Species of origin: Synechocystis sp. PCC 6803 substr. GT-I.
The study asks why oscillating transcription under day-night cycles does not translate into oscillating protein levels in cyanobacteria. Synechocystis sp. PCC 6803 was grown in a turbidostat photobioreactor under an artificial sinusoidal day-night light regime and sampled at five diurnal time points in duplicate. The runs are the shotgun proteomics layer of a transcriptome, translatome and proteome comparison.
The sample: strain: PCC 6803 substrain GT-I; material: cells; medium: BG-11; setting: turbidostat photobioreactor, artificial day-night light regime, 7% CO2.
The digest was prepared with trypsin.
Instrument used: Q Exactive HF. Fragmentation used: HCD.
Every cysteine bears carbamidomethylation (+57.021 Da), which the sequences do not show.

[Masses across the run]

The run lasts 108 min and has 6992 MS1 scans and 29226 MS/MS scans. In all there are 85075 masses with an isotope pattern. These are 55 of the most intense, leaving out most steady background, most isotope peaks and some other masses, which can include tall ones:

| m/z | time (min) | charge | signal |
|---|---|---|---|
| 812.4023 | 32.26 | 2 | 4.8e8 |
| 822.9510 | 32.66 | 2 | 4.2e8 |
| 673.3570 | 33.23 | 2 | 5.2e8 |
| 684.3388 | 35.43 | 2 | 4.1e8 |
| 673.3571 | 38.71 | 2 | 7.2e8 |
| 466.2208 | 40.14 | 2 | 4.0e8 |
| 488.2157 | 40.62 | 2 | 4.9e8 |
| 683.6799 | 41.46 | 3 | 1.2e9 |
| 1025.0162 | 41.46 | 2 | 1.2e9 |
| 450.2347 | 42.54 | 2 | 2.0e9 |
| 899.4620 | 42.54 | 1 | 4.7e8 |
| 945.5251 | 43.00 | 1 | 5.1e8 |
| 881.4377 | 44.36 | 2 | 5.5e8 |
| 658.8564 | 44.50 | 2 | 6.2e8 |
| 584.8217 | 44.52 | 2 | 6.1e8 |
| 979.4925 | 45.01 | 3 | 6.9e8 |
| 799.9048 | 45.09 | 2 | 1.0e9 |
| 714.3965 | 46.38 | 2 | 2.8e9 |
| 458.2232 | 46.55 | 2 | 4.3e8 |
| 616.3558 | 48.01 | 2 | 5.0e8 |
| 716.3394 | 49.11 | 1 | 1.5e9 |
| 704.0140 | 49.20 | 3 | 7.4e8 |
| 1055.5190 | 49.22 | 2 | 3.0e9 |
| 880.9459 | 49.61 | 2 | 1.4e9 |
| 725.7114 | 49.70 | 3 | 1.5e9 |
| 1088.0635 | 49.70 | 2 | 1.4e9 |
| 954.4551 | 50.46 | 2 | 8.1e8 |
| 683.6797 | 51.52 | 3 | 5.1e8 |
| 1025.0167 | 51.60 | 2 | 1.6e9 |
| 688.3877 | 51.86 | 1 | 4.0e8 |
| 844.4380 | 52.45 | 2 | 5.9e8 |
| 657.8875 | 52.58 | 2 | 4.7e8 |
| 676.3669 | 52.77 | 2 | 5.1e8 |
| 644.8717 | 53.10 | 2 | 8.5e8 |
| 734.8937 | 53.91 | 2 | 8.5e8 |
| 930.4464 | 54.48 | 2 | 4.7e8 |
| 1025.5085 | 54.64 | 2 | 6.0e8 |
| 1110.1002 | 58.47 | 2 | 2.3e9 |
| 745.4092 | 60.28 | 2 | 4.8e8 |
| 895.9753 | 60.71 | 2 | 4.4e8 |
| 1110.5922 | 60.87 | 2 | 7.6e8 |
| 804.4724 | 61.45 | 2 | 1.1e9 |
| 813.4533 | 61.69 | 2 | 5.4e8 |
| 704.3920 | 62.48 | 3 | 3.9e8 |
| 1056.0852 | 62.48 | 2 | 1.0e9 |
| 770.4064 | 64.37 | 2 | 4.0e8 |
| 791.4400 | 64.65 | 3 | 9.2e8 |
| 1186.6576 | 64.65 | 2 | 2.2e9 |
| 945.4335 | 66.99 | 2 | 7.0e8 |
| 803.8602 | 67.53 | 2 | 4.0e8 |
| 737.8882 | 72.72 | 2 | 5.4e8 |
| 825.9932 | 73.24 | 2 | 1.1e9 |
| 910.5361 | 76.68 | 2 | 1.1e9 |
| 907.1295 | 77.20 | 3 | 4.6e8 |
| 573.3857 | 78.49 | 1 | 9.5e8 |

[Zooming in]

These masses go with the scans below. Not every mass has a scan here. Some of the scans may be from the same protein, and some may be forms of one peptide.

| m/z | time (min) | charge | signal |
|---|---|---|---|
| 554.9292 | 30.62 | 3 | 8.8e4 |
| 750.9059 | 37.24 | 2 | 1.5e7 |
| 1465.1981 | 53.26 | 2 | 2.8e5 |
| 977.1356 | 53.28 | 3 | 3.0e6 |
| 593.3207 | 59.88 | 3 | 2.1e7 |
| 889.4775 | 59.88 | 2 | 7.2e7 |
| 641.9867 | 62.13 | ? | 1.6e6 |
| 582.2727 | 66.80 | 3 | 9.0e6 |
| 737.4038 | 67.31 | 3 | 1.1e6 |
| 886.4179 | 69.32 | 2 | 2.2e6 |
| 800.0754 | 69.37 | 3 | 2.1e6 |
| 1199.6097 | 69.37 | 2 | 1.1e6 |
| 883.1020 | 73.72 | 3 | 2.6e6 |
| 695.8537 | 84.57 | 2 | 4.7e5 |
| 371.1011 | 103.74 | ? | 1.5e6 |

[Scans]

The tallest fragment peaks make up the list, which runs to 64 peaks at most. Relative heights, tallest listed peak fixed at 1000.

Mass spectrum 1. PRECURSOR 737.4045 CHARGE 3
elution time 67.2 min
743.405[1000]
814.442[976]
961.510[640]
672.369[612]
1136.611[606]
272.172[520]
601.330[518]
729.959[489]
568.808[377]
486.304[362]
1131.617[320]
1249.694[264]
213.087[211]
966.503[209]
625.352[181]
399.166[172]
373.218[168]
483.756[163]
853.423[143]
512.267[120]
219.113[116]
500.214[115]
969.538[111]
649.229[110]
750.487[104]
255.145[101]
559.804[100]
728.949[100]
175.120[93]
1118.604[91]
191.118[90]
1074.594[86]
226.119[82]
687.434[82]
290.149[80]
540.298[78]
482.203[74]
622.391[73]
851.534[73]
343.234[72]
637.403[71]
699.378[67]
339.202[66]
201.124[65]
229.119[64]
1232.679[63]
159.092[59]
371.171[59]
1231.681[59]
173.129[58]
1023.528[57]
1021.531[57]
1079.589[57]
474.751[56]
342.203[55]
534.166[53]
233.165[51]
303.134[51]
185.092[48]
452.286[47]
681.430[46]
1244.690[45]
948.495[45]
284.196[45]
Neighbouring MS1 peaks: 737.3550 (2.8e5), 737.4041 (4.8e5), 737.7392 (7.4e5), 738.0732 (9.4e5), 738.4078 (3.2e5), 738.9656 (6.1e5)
Best match: [+26.0157]-EGWTKPQLLGLFAAADLTPR
How sure: 80%
Source protein: Arsenate reductase ArsI1 (arsI1, Q6ZEM6) (or a close relative), if the peptide is right
Peak assignments: 743.41 y7, 814.44 y8, 961.51 y9, 672.37 y6, 1136.61 b10, 272.17 y2, 601.33 y5, 568.81 b10++, 486.30 y4, 1131.62 y11, 1249.69 b11, 213.09 b2, 966.50 b8, 625.35 b11++, 399.17 b3, 373.22 y3, 483.76 b8++, 853.42 b7, 219.11 int. FA, 500.21 b4, 255.15 y2-NH3, 559.80 b10-H2O++, 175.12 y1, 1118.60 b10-H2O, 191.12 int. FA-CO, 1074.59 y10, 226.12 int. PQ, 290.15 int. FAA, 540.30 b9++, 482.20 b4-H2O, 622.39 int. PQLLGL, 339.20 int. PQL, 201.12 int. DL-CO, 229.12 int. DL, 1232.68 b11-NH3, 159.09 immonium W, 371.17 a3, 1231.68 b11-H2O, 1079.59 b9, 474.75 b8-H2O++, 185.09 a2, 452.29 int. PQLL, 1244.69 y12, 948.50 b8-H2O, 284.20 int. LLG

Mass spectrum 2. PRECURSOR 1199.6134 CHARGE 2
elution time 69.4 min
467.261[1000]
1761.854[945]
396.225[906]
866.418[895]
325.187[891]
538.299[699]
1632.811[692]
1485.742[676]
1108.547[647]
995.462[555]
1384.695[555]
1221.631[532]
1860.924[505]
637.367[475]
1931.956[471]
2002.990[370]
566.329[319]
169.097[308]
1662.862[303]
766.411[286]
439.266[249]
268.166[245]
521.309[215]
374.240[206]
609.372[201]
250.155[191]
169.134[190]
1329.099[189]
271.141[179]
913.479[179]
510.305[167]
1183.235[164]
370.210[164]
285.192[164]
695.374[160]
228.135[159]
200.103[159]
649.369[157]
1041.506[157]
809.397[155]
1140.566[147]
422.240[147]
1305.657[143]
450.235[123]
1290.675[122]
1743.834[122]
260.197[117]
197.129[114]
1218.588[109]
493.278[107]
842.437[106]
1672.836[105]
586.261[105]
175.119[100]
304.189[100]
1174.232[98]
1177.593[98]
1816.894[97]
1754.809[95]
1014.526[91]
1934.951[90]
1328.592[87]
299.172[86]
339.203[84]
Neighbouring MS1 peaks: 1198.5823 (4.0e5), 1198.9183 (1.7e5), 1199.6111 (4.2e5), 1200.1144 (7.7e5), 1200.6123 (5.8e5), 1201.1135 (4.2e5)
Best match: APVQAAVEFTYLLEGCQFNLK
How sure: 99%
Source protein: Slr0552 protein (slr0552, Q55514)
Peak assignments: 467.26 b5, 1761.85 y14, 396.23 b4, 866.42 y7, 325.19 int. PVQ, 538.30 b6, 1632.81 y13, 1485.74 y12, 1108.55 y9, 995.46 y8, 1384.70 y11, 1221.63 y10, 1860.92 y15, 637.37 b7, 1931.96 y16, 2002.99 y17, 566.33 int. PVQAAV, 169.10 b2, 766.41 b8, 439.27 a5, 268.17 b3, 521.31 y4, 374.24 y3, 609.37 a7, 250.16 b3-H2O, 169.13 int. PV-CO, 271.14 int. QAA, 913.48 b9, 510.31 a6, 370.21 int. VQAA, 228.14 int. VQ, 200.10 int. QA, 649.37 y5, 809.40 y6, 450.24 b5-NH3, 1290.68 b12, 1743.83 y14-H2O, 260.20 y2, 197.13 int. PV, 1177.59 b11, 1014.53 b10, 299.17 int. VQA

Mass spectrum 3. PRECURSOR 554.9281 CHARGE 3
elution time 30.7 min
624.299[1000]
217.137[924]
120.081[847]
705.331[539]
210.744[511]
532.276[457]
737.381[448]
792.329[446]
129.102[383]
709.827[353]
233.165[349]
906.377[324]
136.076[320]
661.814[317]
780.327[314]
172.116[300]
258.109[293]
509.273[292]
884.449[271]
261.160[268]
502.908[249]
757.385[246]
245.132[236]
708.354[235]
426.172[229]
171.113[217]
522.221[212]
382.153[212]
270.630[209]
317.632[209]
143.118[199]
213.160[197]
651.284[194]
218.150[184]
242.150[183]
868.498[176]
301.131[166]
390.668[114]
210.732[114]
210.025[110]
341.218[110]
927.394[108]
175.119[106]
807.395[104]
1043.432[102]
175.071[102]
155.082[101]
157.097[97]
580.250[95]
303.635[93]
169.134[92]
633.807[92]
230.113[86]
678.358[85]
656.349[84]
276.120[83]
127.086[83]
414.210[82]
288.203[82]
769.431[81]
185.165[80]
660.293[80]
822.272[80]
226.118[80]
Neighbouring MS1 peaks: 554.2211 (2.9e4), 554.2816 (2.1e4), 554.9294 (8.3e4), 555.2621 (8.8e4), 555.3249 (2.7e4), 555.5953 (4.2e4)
Best match: MIVIYHNPDCGTSR
How sure: 99%
Source protein: Arsenate reductase ArsI1 (arsI1, Q6ZEM6) (or a close relative)
Peak assignments: 217.14 a2, 792.33 y7, 709.83 y12++, 906.38 y8, 136.08 immonium Y, 245.13 b2, 522.22 y9++, 651.28 y11-H2O++, 175.12 y1, 1043.43 y9, 580.25 y5, 414.21 int. IYH, 660.29 y11++
Probably mixed in: LQVIQGAAPGR (2+, m/z 555.33): 242.15 b2, 341.22 b3, 656.35 y7, 769.43 y8, 868.50 y9

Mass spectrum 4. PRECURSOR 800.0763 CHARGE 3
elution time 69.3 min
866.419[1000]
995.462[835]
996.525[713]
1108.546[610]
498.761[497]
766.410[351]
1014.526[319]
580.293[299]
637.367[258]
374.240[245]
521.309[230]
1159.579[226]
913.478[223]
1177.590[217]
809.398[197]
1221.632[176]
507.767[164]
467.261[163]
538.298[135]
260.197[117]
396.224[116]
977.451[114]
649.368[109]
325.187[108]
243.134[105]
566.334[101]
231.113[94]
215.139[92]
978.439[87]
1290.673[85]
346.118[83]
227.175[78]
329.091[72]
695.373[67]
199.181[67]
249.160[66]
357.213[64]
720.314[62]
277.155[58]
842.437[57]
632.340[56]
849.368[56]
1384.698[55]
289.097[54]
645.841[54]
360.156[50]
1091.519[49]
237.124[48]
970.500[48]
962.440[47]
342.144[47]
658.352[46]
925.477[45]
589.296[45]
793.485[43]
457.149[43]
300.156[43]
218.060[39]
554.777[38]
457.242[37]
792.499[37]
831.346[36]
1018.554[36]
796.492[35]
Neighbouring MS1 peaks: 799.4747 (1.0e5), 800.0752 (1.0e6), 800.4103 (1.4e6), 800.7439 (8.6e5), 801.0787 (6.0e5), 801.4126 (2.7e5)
Same neutral mass as scan 2, in a different charge state and at about the same time. Shared peaks include that scan's y4, y5, y6, y7, y8, y9, y10 and y11.
Best match: APVQAAVEFTYLLEGCQFNLK
How sure: 98%
Source protein: Slr0552 protein (slr0552, Q55514)
Peak assignments: 866.42 y7, 995.46 y8, 1108.55 y9, 766.41 b8, 1014.53 b10, 637.37 b7, 374.24 y3, 521.31 y4, 1159.58 b11-H2O, 913.48 b9, 1177.59 b11, 809.40 y6, 1221.63 y10, 467.26 b5, 538.30 b6, 260.20 y2, 396.22 b4, 977.45 y8-H2O, 649.37 y5, 325.19 y5++, 243.13 int. LE, 566.33 int. PVQAAV, 215.14 int. LE-CO, 978.44 y8-NH3, 1290.67 b12, 346.12 int. GCQ, 227.18 int. LL, 199.18 int. LL-CO, 249.16 int. YL-CO, 357.21 y3-NH3, 277.16 int. YL, 632.34 y5-NH3, 1384.70 y11, 289.10 int. CQ, 1091.52 y9-NH3, 300.16 int. AVE, 218.06 int. GC, 554.78 y9++

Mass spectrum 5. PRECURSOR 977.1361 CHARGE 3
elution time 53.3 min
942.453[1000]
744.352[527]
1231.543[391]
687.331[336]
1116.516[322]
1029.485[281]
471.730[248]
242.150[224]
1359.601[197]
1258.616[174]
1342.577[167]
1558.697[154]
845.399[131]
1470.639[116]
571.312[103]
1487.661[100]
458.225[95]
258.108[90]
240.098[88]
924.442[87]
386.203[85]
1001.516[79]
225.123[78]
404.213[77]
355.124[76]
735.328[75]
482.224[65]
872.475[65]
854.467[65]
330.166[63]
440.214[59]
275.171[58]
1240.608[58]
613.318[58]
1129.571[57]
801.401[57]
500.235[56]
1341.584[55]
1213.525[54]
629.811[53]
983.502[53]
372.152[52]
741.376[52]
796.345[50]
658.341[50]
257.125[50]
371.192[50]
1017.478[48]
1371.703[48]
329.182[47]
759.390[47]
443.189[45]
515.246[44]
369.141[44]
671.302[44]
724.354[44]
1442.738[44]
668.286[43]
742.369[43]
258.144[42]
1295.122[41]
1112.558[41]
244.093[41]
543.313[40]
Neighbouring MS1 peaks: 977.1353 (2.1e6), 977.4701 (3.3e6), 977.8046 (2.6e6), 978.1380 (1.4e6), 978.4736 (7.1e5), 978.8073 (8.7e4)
Best match: LQSELSTLEQELAQQDSSPTGPGEEQK
How sure: 99%
Source protein: Slr1686 protein (slr1686, P74282)
Peak assignments: 942.45 y9, 744.35 y7, 1231.54 y12, 687.33 y6, 1116.52 y11, 1029.49 y10, 471.73 y9++, 242.15 b2, 1359.60 y13, 1258.62 b11, 1342.58 y13-NH3, 1558.70 y15, 845.40 y8, 1470.64 y14-NH3, 571.31 b5, 1487.66 y14, 458.23 b4, 258.11 int. EQ, 240.10 int. EQ-H2O, 924.44 y9-H2O, 386.20 y3-H2O, 1001.52 b9, 225.12 b2-NH3, 404.21 y3, 735.33 y14-H2O++, 872.48 b8, 854.47 b8-H2O, 330.17 int. SEL, 440.21 b4-H2O, 275.17 y2, 1240.61 b11-H2O, 1129.57 b10, 500.24 int. LEQE, 1341.58 y13-H2O, 1213.53 y12-H2O, 983.50 b9-H2O, 372.15 int. QQD, 741.38 b7-H2O, 658.34 b6, 257.13 int. QQ, 371.19 int. LEQ, 1371.70 b12, 329.18 b3, 759.39 b7, 443.19 int. AQQD, 515.25 y10++, 671.30 y13-H2O++, 1442.74 b13, 742.37 b7-NH3, 258.14 y2-NH3, 244.09 int. QD, 543.31 a5

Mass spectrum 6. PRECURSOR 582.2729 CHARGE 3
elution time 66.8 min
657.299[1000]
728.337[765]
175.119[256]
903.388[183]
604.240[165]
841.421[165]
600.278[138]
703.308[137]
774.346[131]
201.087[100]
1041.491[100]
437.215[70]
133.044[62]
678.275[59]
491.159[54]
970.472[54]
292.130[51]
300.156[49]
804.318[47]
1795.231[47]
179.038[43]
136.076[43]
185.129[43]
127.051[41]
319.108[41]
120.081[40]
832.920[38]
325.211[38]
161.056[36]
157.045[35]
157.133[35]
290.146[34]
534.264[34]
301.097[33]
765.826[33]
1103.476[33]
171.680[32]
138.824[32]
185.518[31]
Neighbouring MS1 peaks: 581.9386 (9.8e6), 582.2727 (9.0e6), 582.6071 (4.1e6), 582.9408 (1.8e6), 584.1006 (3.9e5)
Best match: GDCSAIVAEIAGYFDR via the M+1 peak
How sure: 90%
Source protein: C-phycocyanin beta subunit (cpcB, Q54714)
Peak assignments: 657.30 y5, 728.34 y6, 175.12 y1, 903.39 b9, 604.24 b6, 841.42 y7, 600.28 y4, 703.31 b7, 774.35 b8, 201.09 int. AE, 437.22 y3, 133.04 immonium C(cam), 491.16 b5, 970.47 y8, 292.13 y4-NH3++, 300.16 int. VAE, 136.08 immonium Y, 185.13 int. AI, 319.11 int. CSA, 120.08 immonium F, 157.13 int. AI-CO, 290.15 y2, 301.10 int. CSA-H2O

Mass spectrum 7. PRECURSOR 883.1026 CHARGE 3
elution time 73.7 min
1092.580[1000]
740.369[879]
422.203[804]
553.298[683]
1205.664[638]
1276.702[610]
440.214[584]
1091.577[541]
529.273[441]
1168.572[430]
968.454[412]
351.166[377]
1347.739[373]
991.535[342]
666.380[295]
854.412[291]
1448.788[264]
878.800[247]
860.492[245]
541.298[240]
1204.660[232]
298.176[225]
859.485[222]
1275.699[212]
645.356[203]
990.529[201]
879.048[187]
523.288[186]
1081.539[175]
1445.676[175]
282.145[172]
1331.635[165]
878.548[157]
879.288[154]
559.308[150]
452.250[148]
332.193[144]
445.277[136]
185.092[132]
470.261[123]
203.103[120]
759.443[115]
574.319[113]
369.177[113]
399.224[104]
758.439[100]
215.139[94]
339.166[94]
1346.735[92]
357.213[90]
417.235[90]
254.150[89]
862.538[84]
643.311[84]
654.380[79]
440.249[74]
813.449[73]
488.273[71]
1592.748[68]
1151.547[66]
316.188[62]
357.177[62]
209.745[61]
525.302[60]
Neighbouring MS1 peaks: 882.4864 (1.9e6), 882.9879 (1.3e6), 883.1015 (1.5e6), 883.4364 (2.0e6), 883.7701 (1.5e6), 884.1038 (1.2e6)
Best match: [-17.0265]-QAVSALLFAGNFNYSLNNPNPQER
How sure: 99%
Source protein: Slr0552 protein (slr0552, Q55514)
Peak assignments: 740.37 y6, 422.20 b5-H2O, 553.30 b6, 440.21 b5, 529.27 y4, 1168.57 y10, 968.45 y8, 351.17 b4-H2O, 666.38 b7, 854.41 y7, 1081.54 y9, 1445.68 y12, 282.15 b3, 1331.64 y11, 369.18 b4, 254.15 a3, 643.31 y5, 813.45 b8, 1592.75 y13, 1151.55 y10-NH3, 525.30 a6
Probably mixed in: TTLTAAITMTLAELGGAK (2+, m/z 881.98): 203.10 b2, 316.19 b3, 332.19 y4, 417.24 b4, 445.28 y5, 488.27 b5, 559.31 b6, 574.32 y6, 645.36 y7, 758.44 y8, 859.49 y9, 990.53 y10, 1091.58 y11, 1204.66 y12, 1275.70 y13, 1346.74 y14

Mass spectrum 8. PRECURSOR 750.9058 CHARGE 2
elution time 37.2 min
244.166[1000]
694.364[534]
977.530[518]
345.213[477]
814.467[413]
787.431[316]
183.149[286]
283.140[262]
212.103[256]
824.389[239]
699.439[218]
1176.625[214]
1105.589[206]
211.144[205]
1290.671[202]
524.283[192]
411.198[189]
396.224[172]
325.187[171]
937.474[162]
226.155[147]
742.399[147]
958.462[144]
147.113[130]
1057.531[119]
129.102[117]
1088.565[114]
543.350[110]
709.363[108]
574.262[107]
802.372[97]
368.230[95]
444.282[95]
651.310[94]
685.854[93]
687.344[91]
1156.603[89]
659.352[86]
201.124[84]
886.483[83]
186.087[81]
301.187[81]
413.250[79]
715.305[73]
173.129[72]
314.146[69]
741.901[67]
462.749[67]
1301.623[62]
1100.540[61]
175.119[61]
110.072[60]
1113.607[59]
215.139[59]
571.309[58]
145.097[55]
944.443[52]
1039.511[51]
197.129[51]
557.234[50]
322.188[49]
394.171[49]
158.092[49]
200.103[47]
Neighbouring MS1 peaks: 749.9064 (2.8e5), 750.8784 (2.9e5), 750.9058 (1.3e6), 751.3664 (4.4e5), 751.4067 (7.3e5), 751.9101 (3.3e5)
Best match: LPNAQYN[+0.9840]GVVVTPK
How sure: 99%
Source protein: Slr0552 protein (slr0552, Q55514)
Peak assignments: 244.17 y2, 694.36 y13++, 977.53 y9, 345.21 y3, 814.47 y8, 183.15 a2, 283.14 int. PNA, 212.10 int. PN, 699.44 y7, 1176.63 y11, 1105.59 y10, 211.14 b2, 1290.67 y12, 524.28 b5, 411.20 int. PNAQ, 396.22 b4, 325.19 b3, 226.16 y2-H2O, 742.40 p-NH3++, 958.46 b9, 147.11 y1, 1057.53 b10, 129.10 y1-H2O, 1088.57 y10-NH3, 543.35 y5, 574.26 int. PNAQY, 802.37 b7, 368.23 a4, 444.28 y4, 685.85 y13-NH3++, 687.34 b6, 1156.60 b11, 659.35 a6, 201.12 int. VT, 186.09 int. NA, 173.13 int. VT-CO, 314.15 int. NAQ, 741.90 p-H2O++, 1039.51 b10-H2O, 158.09 int. NA-CO, 200.10 int. AQ

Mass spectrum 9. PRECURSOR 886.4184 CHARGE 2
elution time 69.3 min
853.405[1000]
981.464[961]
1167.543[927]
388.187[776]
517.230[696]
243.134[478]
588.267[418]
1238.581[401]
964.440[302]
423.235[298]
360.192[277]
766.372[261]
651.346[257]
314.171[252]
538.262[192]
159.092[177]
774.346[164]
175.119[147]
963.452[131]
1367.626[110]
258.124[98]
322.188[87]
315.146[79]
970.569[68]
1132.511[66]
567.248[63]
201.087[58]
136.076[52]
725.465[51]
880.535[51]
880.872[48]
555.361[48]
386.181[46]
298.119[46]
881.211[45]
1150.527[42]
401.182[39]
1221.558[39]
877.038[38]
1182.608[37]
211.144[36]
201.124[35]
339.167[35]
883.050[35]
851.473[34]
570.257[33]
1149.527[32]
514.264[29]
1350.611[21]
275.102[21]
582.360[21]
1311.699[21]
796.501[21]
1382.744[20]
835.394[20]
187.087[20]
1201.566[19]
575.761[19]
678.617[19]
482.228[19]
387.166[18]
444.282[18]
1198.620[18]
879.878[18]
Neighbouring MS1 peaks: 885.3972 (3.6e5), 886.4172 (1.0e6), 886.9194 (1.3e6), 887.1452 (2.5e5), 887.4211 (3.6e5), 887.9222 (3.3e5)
Best match: QYIEAWQSDLDTFR
How sure: 99%
Source protein: Slr0552 protein (slr0552, Q55514)
Peak assignments: 853.41 y7, 981.46 y8, 1167.54 y9, 388.19 b3-NH3, 517.23 b4-NH3, 243.13 int. IE, 588.27 b5-NH3, 1238.58 y10, 964.44 y8-NH3, 423.24 y3, 766.37 y6, 651.35 y5, 314.17 int. IEA, 538.26 y4, 159.09 immonium W, 774.35 b6-NH3, 175.12 y1, 963.45 y8-H2O, 1367.63 y11, 258.12 int. AW, 322.19 y2, 315.15 int. WQ, 201.09 int. EA, 136.08 immonium Y, 386.18 int. AWQ, 1150.53 y9-NH3, 1221.56 y10-NH3, 1149.53 y9-H2O, 275.10 b2-NH3, 835.39 y7-H2O, 575.76 y9-NH3++, 482.23 y8-H2O++, 387.17 int. EAW

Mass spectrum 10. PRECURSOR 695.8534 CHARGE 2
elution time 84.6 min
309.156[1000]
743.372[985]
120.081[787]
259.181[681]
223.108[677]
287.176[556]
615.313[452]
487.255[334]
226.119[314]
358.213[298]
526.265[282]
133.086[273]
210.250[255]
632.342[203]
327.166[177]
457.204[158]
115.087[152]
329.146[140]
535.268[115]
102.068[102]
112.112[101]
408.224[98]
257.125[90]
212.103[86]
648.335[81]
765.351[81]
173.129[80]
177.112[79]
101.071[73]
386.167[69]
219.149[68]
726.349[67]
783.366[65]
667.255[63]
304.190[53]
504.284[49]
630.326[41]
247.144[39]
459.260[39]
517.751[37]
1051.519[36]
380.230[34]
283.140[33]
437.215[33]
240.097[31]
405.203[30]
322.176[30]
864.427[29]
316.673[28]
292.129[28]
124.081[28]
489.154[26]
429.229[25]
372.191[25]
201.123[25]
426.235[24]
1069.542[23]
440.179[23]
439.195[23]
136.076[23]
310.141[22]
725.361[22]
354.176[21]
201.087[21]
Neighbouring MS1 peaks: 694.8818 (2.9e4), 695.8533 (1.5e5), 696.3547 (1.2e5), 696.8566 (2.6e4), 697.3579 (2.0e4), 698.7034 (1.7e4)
Best match: [+26.0157]-FLAEQQPQTVFG
How sure: 85%
Source protein: Slr0552 protein (slr0552, Q55514)
Peak assignments: 309.16 int. PQT-H2O, 743.37 b6, 120.08 immonium F, 259.18 a2, 223.11 y2, 287.18 b2, 615.31 b5, 487.26 b4, 226.12 int. QP, 358.21 b3, 327.17 int. PQT, 457.20 int. AEQQ, 329.15 int. AEQ, 257.13 int. QQ, 648.34 y6, 173.13 int. TV-CO, 101.07 immonium Q, 386.17 int. EQQ, 219.15 int. VF-CO, 726.35 b6-NH3, 630.33 y6-H2O, 247.14 int. VF, 459.26 a4, 1051.52 b9-H2O, 322.18 y3, 201.12 int. TV, 426.24 int. PQTV, 725.36 b6-H2O, 354.18 int. QQP, 201.09 int. AE

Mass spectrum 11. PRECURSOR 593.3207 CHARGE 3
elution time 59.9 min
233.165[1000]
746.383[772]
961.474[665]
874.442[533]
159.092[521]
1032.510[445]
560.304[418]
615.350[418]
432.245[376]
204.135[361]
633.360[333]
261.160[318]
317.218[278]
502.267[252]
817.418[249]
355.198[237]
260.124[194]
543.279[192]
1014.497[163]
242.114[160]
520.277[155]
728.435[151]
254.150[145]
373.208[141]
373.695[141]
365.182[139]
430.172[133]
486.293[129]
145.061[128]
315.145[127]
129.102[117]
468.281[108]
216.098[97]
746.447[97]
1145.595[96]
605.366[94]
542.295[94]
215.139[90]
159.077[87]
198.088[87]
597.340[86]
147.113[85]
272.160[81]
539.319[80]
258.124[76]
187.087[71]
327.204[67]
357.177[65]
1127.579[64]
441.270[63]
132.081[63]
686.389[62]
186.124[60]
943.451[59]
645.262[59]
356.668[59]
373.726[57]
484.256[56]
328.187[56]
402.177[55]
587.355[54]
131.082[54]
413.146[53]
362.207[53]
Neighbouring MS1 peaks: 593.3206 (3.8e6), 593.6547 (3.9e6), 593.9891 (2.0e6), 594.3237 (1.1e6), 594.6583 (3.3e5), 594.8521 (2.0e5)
Best match: FITGTLLASGAWQDLGK
How sure: 99%
Source protein: Slr0552 protein (slr0552, Q55514)
Peak assignments: 233.17 a2, 746.38 y6, 961.47 y9, 874.44 y8, 159.09 immonium W, 1032.51 y10, 560.30 y5, 615.35 b6-H2O, 432.25 y4, 204.14 y2, 633.36 b6, 261.16 b2, 317.22 y3, 502.27 b5-H2O, 817.42 y7, 260.12 int. TGT, 543.28 y5-NH3, 1014.50 y10-H2O, 242.11 int. TGT-H2O, 520.28 b5, 728.44 b7-H2O, 254.15 int. ITG-H2O, 373.21 int. ITGT, 373.70 y6++, 365.18 y6-NH3++, 430.17 int. WQD, 145.06 int. SG, 315.15 int. WQ, 129.10 y1-H2O, 216.10 int. ASG, 746.45 b7, 1145.60 y11, 605.37 a6, 542.30 y5-H2O, 215.14 int. IT, 159.08 int. TG, 198.09 int. ASG-H2O, 147.11 y1, 272.16 int. ITG, 258.12 int. AW, 357.18 int. QDL, 1127.58 y11-H2O, 186.12 y2-H2O, 402.18 int. SGAW, 131.08 int. TG-CO, 362.21 b3

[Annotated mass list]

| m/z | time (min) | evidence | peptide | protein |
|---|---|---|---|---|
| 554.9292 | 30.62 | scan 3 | MIVIYHNPDCGTSR | arsI1 (or a close relative) |
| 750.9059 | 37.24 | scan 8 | LPNAQYN[+0.9840]GVVVTPK | Slr0552 protein (Q55514) |
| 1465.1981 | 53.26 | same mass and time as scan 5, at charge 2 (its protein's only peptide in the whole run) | LQSELSTLEQELAQQDSSPTGPGEEQK | Slr1686 protein (P74282) (rests on one peptide) |
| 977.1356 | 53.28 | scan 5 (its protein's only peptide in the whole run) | LQSELSTLEQELAQQDSSPTGPGEEQK | Slr1686 protein (P74282) (rests on one peptide) |
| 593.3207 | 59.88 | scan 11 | FITGTLLASGAWQDLGK | Slr0552 protein (Q55514) |
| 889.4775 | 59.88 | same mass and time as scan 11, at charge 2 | FITGTLLASGAWQDLGK | Slr0552 protein (Q55514) |
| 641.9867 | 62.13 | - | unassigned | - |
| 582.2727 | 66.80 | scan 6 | GDCSAIVAEIAGYFDR via the M+1 peak | cpcB |
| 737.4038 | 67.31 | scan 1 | [+26.0157]-EGWTKPQLLGLFAAADLTPR (uncertain) | arsI1 (or a close relative), if the peptide is right |
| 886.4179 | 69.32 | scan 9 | QYIEAWQSDLDTFR | Slr0552 protein (Q55514) |
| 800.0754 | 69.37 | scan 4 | APVQAAVEFTYLLEGCQFNLK | Slr0552 protein (Q55514) |
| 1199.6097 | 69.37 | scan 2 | APVQAAVEFTYLLEGCQFNLK | Slr0552 protein (Q55514) |
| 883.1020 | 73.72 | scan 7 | [-17.0265]-QAVSALLFAGNFNYSLNNPNPQER | Slr0552 protein (Q55514) |
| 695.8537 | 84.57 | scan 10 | [+26.0157]-FLAEQQPQTVFG | Slr0552 protein (Q55514) |
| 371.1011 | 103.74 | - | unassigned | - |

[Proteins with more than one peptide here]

- Scans 2, 4, 7, 8, 9, 10 and 11: 6 peptides of Slr0552 protein (slr0552, Q55514). These scans cover residues 107-120, 135-172, 184-207, 213-226 and 233-244 of its 244 residues.